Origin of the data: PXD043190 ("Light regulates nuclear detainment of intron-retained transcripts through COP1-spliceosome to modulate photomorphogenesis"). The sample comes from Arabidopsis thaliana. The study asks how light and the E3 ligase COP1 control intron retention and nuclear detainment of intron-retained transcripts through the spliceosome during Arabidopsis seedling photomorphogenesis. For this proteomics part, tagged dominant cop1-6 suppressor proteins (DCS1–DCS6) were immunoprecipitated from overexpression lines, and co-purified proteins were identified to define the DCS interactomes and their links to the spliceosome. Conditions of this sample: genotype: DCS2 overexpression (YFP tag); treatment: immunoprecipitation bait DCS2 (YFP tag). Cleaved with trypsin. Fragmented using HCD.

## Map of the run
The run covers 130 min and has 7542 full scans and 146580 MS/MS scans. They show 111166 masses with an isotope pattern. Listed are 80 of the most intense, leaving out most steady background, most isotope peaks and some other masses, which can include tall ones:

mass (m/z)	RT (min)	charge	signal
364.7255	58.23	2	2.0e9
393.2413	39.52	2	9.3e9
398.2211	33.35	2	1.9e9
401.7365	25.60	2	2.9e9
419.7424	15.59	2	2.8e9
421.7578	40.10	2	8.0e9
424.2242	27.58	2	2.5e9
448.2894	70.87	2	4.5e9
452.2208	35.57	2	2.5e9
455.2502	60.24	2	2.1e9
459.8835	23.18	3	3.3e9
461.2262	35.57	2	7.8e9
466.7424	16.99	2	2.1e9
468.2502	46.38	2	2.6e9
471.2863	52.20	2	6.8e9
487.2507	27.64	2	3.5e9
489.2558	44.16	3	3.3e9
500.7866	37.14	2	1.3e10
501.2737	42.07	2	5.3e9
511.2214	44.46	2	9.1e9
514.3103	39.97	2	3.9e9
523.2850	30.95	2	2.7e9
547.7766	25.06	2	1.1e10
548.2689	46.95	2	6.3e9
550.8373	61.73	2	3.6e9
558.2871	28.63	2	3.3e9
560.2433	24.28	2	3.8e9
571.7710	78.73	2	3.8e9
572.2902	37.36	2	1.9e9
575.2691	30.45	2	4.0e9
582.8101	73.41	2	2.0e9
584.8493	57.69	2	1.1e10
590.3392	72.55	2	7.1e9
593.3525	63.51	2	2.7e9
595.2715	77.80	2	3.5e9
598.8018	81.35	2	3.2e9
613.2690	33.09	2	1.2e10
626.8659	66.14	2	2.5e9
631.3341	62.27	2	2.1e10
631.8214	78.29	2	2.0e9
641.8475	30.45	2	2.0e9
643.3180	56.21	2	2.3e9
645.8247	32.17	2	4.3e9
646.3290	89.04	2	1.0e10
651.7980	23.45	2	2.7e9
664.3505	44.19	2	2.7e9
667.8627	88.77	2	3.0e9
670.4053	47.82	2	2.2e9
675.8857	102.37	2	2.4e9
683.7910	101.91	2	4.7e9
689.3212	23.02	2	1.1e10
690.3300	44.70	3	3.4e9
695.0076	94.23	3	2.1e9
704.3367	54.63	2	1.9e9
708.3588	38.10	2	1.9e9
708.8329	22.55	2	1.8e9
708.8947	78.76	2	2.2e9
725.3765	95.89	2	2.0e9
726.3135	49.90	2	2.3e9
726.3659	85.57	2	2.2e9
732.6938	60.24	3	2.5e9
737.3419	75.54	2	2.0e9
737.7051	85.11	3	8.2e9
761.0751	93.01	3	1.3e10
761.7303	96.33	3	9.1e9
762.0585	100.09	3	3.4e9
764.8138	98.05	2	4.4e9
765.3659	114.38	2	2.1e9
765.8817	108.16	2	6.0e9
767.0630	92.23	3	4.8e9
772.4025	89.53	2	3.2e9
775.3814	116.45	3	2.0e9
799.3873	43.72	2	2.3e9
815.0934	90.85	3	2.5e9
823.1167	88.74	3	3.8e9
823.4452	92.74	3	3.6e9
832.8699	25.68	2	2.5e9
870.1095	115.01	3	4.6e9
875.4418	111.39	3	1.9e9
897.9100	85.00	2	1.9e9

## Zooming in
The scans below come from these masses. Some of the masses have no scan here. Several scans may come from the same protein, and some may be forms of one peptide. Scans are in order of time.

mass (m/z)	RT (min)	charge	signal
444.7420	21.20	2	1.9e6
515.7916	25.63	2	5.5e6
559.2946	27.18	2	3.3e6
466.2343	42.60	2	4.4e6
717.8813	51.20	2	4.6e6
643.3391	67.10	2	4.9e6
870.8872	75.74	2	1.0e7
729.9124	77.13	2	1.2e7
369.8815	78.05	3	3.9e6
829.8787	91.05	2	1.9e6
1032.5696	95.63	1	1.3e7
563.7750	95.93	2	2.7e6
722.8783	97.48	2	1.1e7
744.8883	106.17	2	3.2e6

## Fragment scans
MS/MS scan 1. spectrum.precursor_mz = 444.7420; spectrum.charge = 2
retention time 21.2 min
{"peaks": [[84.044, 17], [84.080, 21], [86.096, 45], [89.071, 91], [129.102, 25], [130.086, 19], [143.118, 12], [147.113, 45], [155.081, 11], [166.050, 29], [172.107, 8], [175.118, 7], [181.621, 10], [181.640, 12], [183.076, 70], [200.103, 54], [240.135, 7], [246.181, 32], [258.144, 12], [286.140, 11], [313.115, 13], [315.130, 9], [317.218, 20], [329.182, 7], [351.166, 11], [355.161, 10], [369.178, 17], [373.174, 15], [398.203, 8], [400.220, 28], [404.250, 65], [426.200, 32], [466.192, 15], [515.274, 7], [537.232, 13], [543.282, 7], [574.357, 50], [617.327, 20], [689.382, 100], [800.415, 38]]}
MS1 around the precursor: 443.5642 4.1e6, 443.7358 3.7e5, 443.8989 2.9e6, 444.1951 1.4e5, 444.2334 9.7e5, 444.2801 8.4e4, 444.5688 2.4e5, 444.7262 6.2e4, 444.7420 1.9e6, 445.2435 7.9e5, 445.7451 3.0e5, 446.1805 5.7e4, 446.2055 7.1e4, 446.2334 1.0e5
Labelled peaks:
y7: 689.382
b2-NH3: 183.076
y4: 404.250
b2: 200.103
y6: 574.357
y1: 147.113
imm L/I: 86.096
y8-NH3: 800.415
y2: 246.181
y8-H2O^2: 400.220
y1-H2O: 129.102
imm K-NH3: 84.080
y3: 317.218
y1-NH3: 130.086
imm Q-NH3: 84.044
internal-DGIS: 373.174
internal-GIS: 258.144
internal-DGI: 286.140
b3: 315.130
a2: 172.107
internal-GISA: 329.182
internal-GIS-H2O: 240.135
Putative peptide: AQDGISAVK, probability 99%

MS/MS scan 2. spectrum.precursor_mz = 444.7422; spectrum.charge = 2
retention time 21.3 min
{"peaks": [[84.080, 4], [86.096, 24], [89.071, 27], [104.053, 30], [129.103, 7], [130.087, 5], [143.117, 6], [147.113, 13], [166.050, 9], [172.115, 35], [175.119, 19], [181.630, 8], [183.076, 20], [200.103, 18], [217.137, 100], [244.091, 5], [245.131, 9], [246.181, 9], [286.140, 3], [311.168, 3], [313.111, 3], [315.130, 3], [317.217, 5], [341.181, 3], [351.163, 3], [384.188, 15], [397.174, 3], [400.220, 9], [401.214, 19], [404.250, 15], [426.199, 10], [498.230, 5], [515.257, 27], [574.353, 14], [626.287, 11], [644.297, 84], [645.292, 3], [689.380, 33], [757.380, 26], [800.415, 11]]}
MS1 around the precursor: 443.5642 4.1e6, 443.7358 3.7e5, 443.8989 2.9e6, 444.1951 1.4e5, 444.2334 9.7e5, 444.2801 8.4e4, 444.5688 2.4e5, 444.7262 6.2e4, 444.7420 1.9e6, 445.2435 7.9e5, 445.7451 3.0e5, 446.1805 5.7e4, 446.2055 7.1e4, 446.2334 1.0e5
The same precursor as scan 1 and at about the same time. Recurring here: scan 1's b2, b3, y1, y2, y3, y4, y6 and y7.
Labelled peaks:
y7: 689.380
imm L/I: 86.096
b2-NH3: 183.076
b2: 200.103
y4: 404.250
y6: 574.353
y1: 147.113
y8-NH3: 800.415
y2: 246.181
y8-H2O^2: 400.220
y1-H2O: 129.103
y3: 317.217
y1-NH3: 130.087
imm K-NH3: 84.080
internal-DGI: 286.140
b3: 315.130
Putative peptide: AQDGISAVK, probability 99%

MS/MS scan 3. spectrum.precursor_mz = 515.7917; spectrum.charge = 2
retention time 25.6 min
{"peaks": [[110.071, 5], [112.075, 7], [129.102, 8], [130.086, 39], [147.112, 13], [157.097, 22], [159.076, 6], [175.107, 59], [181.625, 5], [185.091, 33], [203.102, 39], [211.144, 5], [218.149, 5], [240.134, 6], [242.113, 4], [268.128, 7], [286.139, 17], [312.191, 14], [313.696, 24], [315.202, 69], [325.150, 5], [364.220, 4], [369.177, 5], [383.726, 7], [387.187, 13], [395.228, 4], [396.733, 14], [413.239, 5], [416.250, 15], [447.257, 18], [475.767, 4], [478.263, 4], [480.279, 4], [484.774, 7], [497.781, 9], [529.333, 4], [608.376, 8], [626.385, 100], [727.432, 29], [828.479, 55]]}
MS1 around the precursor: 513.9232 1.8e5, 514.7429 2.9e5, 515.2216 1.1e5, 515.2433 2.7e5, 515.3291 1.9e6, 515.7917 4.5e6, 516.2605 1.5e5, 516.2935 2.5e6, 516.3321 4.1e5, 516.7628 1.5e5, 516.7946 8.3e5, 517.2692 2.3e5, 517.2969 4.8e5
Labelled peaks:
y6: 626.385
y3: 315.202
a2: 175.107
y8: 828.479
y1-NH3: 130.086
b2: 203.102
b2-H2O: 185.091
y7: 727.432
y6^2: 313.696
b3-H2O: 286.139
y4: 416.250
internal-TPL: 312.191
y1: 147.112
b4-H2O: 387.187
y6-H2O: 608.376
y1-H2O: 129.102
y2: 218.149
internal-PL: 211.144
internal-TTPL: 413.239
y5: 529.333
internal-PLTPA: 480.279
y7^2: 364.220
Putative peptide: TTTTPLTPAK, probability 99%

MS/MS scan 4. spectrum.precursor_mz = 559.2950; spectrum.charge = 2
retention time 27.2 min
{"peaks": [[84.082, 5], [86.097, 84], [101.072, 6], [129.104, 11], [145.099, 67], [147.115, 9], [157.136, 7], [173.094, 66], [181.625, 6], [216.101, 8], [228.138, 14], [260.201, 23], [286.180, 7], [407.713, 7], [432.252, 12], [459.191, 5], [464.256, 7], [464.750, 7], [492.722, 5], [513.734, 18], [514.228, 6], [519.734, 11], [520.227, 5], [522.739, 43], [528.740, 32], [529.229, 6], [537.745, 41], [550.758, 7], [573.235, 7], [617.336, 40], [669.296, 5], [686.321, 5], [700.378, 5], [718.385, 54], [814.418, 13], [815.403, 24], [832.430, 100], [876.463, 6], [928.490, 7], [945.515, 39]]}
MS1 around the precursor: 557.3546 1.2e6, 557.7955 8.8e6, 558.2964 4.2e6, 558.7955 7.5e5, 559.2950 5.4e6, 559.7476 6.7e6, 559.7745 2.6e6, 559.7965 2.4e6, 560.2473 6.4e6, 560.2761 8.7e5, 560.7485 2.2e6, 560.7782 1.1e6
Labelled peaks:
y8: 832.430
imm L/I: 86.097
a2: 145.099
b2: 173.094
y7: 718.385
y6: 617.336
y9: 945.515
y8-NH3: 815.403
y2: 260.201
internal-IN: 228.138
y8-H2O: 814.418
y4: 432.252
y1-H2O: 129.104
y1: 147.115
internal-NT: 216.101
y9-NH3: 928.490
y9-NH3^2: 464.750
b3: 286.180
y8-H2O^2: 407.713
y9-H2O^2: 464.256
imm Q: 101.072
imm K-NH3: 84.082
y7-H2O: 700.378
Putative peptide: TAINTGQGDLK, probability 99%

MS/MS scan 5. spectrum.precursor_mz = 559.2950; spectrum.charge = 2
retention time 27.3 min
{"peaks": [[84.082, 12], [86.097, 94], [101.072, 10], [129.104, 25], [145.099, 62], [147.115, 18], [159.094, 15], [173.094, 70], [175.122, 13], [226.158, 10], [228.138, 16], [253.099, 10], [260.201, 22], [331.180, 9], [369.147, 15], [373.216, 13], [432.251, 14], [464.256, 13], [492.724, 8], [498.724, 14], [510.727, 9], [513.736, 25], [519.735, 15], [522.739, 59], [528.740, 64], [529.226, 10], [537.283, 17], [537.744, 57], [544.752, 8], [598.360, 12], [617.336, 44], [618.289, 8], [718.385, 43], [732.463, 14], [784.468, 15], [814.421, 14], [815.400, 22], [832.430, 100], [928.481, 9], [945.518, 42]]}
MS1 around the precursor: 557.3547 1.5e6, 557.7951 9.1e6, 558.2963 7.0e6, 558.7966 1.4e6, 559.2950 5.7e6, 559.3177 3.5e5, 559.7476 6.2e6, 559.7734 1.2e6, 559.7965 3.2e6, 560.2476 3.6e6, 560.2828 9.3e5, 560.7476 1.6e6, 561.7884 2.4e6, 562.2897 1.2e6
The same precursor as scan 4 and at about the same time. Recurring here: scan 4's b2, y1, y2, y4, y6, y7, y8 and y9.
Labelled peaks:
y8: 832.430
imm L/I: 86.097
b2: 173.094
a2: 145.099
y6: 617.336
y7: 718.385
y9: 945.518
y1-H2O: 129.104
y8-NH3: 815.400
y2: 260.201
y1: 147.115
internal-IN: 228.138
y4: 432.251
y8-H2O: 814.421
y9-H2O^2: 464.256
imm K-NH3: 84.082
imm Q: 101.072
y9-NH3: 928.481
Putative peptide: TAINTGQGDLK, probability 99%

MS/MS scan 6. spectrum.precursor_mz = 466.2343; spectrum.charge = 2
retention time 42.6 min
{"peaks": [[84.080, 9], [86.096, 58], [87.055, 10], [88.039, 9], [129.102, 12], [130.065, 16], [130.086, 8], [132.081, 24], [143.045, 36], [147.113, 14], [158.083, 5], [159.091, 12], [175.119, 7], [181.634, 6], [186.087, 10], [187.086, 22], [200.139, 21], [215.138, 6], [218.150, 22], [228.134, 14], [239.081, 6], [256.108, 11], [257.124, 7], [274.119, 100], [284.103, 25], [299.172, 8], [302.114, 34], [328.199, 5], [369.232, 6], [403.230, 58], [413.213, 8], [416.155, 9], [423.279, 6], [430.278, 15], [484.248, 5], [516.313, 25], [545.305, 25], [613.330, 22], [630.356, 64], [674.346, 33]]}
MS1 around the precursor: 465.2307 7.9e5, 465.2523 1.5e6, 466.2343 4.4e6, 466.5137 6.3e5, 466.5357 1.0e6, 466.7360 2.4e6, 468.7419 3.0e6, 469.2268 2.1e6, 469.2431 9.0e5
Labelled peaks:
a2: 274.119
y6: 630.356
imm L/I: 86.096
y4: 403.230
b2: 302.114
y5: 516.313
b2-H2O: 284.103
y2: 218.150
y6-NH3: 613.330
y2-H2O: 200.139
y1: 147.113
internal-NI: 228.134
y1-H2O: 129.102
imm W: 159.091
internal-GQ: 186.087
imm N: 87.055
b3: 416.155
imm K-NH3: 84.080
a1: 88.039
y1-NH3: 130.086
internal-IGQ: 299.172
internal-NIGQ: 413.213
internal-GQA: 257.124
y3-H2O: 328.199
Putative peptide: DWNIGQAK, probability 99%

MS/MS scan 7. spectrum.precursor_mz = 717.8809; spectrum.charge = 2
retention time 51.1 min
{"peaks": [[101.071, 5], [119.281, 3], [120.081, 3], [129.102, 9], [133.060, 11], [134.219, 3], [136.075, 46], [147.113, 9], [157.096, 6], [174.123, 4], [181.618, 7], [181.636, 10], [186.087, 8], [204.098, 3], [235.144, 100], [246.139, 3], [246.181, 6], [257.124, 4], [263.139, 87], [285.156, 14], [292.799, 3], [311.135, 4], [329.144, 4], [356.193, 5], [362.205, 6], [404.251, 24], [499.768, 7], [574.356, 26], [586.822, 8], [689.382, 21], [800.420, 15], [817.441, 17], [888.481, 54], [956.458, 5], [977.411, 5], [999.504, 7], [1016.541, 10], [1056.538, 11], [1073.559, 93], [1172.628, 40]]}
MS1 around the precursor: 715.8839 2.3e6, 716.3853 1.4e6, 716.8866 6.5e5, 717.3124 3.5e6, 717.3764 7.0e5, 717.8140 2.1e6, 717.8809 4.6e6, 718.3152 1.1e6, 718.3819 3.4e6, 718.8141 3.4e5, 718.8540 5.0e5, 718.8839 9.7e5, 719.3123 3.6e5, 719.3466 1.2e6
Relative to scan 2, the neutral mass is about 546.28 Da heavier. The peaks in common include that scan's y1, y2, y4, y6 and y7.
Labelled peaks:
a2: 235.144
y11: 1073.559
b2: 263.139
y9: 888.481
imm Y: 136.075
y12: 1172.628
y6: 574.356
y4: 404.251
y7: 689.382
y8: 817.441
y8-NH3: 800.420
internal-VGQ: 285.156
y11-NH3: 1056.538
y10: 1016.541
y1: 147.113
y1-H2O: 129.102
y12^2: 586.822
internal-GQ: 186.087
y10-H2O^2: 499.768
y10-NH3: 999.504
b3: 362.205
y2: 246.181
internal-VG: 157.096
imm Q: 101.071
internal-VGQA: 356.193
internal-GQA: 257.124
Putative peptide: VYVGQAQDGISAVK, probability 99%

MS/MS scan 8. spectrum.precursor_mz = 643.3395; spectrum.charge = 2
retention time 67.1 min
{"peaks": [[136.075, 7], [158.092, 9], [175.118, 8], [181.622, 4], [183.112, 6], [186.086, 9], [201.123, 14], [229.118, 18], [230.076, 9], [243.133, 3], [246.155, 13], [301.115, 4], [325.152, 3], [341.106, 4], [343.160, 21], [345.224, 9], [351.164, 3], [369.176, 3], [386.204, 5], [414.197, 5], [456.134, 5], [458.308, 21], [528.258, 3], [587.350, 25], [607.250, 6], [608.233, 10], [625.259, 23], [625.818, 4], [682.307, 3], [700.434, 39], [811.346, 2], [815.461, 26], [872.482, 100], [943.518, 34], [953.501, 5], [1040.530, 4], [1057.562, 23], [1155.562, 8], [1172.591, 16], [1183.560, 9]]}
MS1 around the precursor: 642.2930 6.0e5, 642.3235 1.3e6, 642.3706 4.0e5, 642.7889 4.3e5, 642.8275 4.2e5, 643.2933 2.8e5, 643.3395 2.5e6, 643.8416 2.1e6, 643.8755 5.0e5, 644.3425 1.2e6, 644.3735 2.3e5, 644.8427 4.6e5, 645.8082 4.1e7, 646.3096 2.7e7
Labelled peaks:
y8: 872.482
y6: 700.434
y9: 943.518
y7: 815.461
y5: 587.350
y10: 1057.562
b3: 343.160
y4: 458.308
b2: 229.118
y11: 1172.591
a2: 201.123
y2: 246.155
internal-NA: 186.086
internal-DN: 230.076
y1-NH3: 158.092
y3: 345.224
y1: 175.118
y11-NH3: 1155.562
b4: 414.197
a4: 386.204
b10: 1040.530
internal-DNA: 301.115
b3-H2O: 325.152
internal-LE: 243.133
b7-NH3: 682.307
b8-NH3: 811.346
Putative peptide: LDNAGDLELVAR, probability 99%

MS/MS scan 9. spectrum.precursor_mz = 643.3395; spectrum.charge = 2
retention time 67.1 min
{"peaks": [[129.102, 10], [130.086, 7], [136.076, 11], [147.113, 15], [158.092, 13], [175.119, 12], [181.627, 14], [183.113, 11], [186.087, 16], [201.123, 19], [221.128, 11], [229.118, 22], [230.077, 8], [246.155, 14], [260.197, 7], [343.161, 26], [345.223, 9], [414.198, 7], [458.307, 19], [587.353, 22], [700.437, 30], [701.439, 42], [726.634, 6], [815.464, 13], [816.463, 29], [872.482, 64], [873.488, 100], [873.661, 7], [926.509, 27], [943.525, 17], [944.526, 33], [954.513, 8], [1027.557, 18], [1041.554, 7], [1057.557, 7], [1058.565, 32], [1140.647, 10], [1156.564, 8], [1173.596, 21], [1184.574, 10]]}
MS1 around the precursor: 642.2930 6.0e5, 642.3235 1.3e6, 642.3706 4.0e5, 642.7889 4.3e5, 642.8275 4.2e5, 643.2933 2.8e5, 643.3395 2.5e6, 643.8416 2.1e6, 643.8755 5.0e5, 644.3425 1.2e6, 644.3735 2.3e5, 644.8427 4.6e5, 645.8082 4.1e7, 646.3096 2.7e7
The same precursor as scan 8 and at about the same time. Shared peaks include scan 8's y3, y4, y5, y6, y7, y8, y9 and y10.
Labelled peaks:
y8: 872.482
y6: 700.437
y9-NH3: 926.509
b3: 343.161
b2: 229.118
y5: 587.353
a2: 201.123
y4: 458.307
y9: 943.525
internal-NA: 186.087
y2: 246.155
y7: 815.464
y1-NH3: 158.092
y1: 175.119
y3: 345.223
internal-DN: 230.077
b4: 414.198
y10: 1057.557
Putative peptide: LDNAGDLELVAR, probability 99%

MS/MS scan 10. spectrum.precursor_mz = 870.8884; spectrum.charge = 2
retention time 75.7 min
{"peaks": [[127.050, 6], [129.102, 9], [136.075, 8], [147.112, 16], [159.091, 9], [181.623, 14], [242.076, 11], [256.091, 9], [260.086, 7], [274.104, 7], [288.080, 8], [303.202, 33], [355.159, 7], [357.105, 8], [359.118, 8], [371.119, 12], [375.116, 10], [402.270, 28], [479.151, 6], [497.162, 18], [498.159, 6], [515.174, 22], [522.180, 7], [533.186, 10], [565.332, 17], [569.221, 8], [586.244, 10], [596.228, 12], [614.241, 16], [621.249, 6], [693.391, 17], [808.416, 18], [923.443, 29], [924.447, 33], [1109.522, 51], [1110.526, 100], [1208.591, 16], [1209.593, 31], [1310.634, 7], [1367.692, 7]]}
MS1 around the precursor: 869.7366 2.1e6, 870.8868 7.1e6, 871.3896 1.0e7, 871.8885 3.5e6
Labelled peaks:
y10: 1109.522
y9 isotope: 924.447
y3: 303.202
y9: 923.443
y4: 402.270
b6-H2O: 515.174
y8: 808.416
y5: 565.332
y7: 693.391
y11: 1208.591
b7-H2O: 614.241
y1: 147.112
b3-H2O: 242.076
b4: 375.116
b6: 533.186
internal-DGT-H2O: 256.091
imm W: 159.091
y1-H2O: 129.102
imm Y: 136.075
internal-DDGA: 359.118
b4-H2O: 357.105
internal-DDG: 288.080
b3: 260.086
internal-DGT: 274.104
b2-H2O: 127.050
Putative peptide: GSDDGTVWDDGAYVGVK, probability 99%

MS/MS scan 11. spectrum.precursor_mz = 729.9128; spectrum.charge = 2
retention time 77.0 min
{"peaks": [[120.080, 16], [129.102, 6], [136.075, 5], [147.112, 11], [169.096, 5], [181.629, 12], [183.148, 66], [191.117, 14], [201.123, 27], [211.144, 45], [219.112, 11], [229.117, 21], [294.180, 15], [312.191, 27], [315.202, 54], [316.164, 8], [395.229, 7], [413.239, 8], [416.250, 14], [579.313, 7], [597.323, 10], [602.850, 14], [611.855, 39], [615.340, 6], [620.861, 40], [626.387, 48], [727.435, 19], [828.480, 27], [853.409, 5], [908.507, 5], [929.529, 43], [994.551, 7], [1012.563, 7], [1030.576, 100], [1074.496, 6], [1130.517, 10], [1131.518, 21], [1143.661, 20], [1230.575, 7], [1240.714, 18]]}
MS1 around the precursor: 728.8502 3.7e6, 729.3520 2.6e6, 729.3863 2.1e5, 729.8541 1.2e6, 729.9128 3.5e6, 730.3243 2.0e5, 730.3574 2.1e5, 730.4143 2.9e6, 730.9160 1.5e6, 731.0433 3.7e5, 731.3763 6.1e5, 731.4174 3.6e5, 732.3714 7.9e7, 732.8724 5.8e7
Compared with scan 3, the neutral mass is about 428.24 Da heavier. Shared peaks include that scan's y1, y3, y4, y6, y7 and y8.
Labelled peaks:
y10: 1030.576
internal-PL-CO: 183.148
y3: 315.202
y6: 626.387
internal-PL: 211.144
y9: 929.529
y12^2: 620.861
y12-H2O^2: 611.855
y2-NH3: 201.123
internal-PLT: 312.191
y8: 828.480
y11: 1143.661
y7: 727.435
y12: 1240.714
imm F: 120.080
internal-PLT-H2O: 294.180
a2: 191.117
y4: 416.250
b2: 219.112
y1: 147.112
internal-PLTT: 413.239
b3: 316.164
y10-H2O: 1012.563
y1-H2O: 129.102
internal-AP: 169.096
Putative peptide: FAPLTTTTPLTPAK, probability 99%

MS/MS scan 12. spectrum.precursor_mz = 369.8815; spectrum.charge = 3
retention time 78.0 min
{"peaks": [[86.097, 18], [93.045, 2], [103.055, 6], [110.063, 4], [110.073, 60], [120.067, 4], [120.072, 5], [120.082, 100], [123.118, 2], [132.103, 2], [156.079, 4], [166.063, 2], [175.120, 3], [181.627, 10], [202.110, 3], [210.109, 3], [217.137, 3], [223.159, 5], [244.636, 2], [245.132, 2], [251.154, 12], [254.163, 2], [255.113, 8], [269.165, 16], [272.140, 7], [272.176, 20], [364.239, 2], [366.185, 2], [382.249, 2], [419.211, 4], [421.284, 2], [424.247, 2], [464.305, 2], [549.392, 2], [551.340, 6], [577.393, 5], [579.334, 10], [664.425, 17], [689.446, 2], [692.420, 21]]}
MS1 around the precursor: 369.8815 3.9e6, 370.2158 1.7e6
Labelled peaks:
imm F: 120.082
imm H: 110.073
imm L/I: 86.097
y2: 269.165
y2-H2O: 251.154
internal-DR: 272.140
b3: 419.211
b3^2: 210.109
y3: 382.249
y1: 132.103
internal-RPPL: 464.305
y3-H2O: 364.239
y6: 689.446
internal-RP: 254.163
Putative peptide: FDRPPLLHL, probability 50%; alternatively something unlisted, probability 50%

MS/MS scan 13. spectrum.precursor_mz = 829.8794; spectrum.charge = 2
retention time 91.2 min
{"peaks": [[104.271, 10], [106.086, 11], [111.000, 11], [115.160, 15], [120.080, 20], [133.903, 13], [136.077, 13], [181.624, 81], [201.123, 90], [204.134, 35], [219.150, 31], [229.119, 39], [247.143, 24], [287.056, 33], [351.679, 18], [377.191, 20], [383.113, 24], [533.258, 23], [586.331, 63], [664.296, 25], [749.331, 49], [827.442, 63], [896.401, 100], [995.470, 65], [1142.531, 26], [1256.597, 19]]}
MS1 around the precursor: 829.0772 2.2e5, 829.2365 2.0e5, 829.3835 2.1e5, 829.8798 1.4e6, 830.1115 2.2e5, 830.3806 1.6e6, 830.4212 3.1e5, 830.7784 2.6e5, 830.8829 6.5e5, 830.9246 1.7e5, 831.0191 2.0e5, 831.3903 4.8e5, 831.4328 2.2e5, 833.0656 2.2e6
Labelled peaks:
y8: 896.401
a2: 201.123
y9: 995.470
y7: 749.331
b2: 229.119
y2: 204.134
internal-FV-CO: 219.150
y10: 1142.531
b6: 664.296
internal-FV: 247.143
y5: 533.258
imm F: 120.080
Putative peptide: DLSSNFVFSEDDVGK, probability 99%

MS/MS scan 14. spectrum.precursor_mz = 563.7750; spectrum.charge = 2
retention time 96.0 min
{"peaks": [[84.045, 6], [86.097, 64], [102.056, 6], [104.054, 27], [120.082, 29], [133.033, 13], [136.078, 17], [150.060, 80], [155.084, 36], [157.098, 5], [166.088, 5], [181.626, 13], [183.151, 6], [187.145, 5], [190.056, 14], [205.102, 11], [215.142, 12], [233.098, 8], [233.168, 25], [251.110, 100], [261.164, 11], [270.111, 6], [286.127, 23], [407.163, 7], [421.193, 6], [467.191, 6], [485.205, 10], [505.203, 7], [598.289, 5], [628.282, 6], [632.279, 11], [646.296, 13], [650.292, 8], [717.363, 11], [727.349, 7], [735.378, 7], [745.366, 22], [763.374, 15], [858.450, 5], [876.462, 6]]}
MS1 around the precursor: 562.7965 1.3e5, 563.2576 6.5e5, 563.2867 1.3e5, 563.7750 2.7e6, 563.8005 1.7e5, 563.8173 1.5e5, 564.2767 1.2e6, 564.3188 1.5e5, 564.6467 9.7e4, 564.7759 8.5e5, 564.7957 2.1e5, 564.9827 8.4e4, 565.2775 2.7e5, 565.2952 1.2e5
Labelled peaks:
y2: 251.110
y1: 150.060
imm L/I: 86.097
imm F: 120.082
imm M: 104.054
a2: 233.168
b8-H2O: 745.366
b8: 763.374
b7-H2O: 646.296
internal-IT: 215.142
b2: 261.164
internal-FG: 205.102
y2-H2O: 233.098
a8: 735.378
internal-FGSD: 407.163
b9: 876.462
b9-H2O: 858.450
internal-IT-CO: 187.145
Putative peptide: IFGSDGSVITM, probability 85%; alternatively something unlisted, probability 15%

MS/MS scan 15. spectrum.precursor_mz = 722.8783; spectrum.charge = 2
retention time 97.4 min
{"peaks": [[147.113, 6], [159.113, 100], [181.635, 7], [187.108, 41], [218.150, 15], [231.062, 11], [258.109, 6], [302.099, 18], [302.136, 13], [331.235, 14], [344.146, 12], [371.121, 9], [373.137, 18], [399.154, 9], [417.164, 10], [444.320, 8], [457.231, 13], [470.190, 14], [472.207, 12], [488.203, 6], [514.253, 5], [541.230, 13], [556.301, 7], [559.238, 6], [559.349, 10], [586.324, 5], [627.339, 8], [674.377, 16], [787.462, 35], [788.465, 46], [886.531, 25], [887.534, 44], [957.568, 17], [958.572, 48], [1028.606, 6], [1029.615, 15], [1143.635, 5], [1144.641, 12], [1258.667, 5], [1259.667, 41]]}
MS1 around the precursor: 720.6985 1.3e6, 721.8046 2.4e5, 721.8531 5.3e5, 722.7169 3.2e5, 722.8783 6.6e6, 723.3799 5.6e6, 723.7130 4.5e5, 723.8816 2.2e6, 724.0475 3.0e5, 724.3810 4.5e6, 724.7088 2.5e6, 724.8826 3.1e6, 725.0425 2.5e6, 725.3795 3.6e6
Labelled peaks:
a2: 159.113
b2: 187.108
y7: 787.462
y8: 886.531
internal-DDAA: 373.137
internal-DDA: 302.099
y9: 957.568
y6: 674.377
y2: 218.150
b5-H2O: 470.190
y3: 331.235
b6-H2O: 541.230
b3: 302.136
internal-IDDL: 457.231
internal-IDD: 344.146
internal-DD: 231.062
y5: 559.349
b4: 417.164
b4-H2O: 399.154
y4: 444.320
y10: 1028.606
b6: 559.238
internal-DAA: 258.109
b5: 488.203
y1: 147.113
y12: 1258.667
y11: 1143.635
Putative peptide: SVDDAAVIDDLIAK, probability 99%

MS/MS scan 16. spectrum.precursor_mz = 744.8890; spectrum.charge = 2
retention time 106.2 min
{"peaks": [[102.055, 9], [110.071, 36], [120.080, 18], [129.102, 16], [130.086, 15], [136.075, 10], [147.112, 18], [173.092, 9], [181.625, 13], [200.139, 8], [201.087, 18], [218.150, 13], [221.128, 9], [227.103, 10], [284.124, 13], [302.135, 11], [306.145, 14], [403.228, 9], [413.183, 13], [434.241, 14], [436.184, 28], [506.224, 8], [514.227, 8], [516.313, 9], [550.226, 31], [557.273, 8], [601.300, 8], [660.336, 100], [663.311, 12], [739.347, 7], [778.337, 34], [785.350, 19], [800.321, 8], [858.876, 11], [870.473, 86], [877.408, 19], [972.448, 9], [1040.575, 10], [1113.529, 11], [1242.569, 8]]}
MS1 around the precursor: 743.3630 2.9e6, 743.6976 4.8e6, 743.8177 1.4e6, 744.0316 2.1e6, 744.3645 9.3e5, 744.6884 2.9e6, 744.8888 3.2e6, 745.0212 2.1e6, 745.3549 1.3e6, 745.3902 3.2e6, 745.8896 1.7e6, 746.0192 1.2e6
Labelled peaks:
y5: 660.336
y7: 870.473
y1: 147.112
b2: 201.087
imm F: 120.080
y1-H2O: 129.102
y1-NH3: 130.086
internal-TFG: 306.145
y3: 434.241
b3-H2O: 284.124
internal-PEW: 413.183
b3: 302.135
y9: 1040.575
internal-PE: 227.103
a2: 173.092
imm E: 102.055
b5: 506.224
b6-H2O: 601.300
internal-PEWT: 514.227
Putative peptide: AETFGIPIPEWTK, probability 99%

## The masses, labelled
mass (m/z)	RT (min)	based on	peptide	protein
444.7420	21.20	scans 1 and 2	AQDGISAVK	PBP1 (or a close relative)
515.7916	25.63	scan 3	TTTTPLTPAK	PBP1 (or a close relative)
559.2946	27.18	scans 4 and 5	TAINTGQGDLK	UBA1
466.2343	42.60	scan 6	DWNIGQAK	UBA1 (or a close relative)
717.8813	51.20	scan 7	VYVGQAQDGISAVK	PBP1 (or a close relative)
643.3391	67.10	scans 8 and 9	LDNAGDLELVAR	hypothetical protein (A0A7G2E065)
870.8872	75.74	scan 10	GSDDGTVWDDGAYVGVK	PBP1
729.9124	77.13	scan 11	FAPLTTTTPLTPAK	PBP1
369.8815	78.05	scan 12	FDRPPLLHL (uncertain)	UBA1 (or a close relative), if the peptide is right
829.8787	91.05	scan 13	DLSSNFVFSEDDVGK	UBA1
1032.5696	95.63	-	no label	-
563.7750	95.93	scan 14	IFGSDGSVITM	PBP1 (or a close relative)
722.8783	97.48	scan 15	SVDDAAVIDDLIAK	UBA1
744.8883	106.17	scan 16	AETFGIPIPEWTK	UBA1

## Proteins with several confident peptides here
- Scans 1, 2, 3, 7, 10, 11 and 14: 6 peptides of PYK10-binding protein 1 (PBP1, O04314). These scans cover residues 140-153, 159-175, 177-190 and 235-245 of its 298 residues. 4 of the peptides could also come from a close relative.
- Scans 4, 5, 6, 13, 15 and 16: 5 peptides of Ubiquitin-activating enzyme E1 1 (UBA1, P93028). These scans cover residues 134-148, 390-400, 545-552, 798-810 and 848-861 of its 1080 residues. 1 of the peptides could also come from a close relative. Scan 12 may belong here too.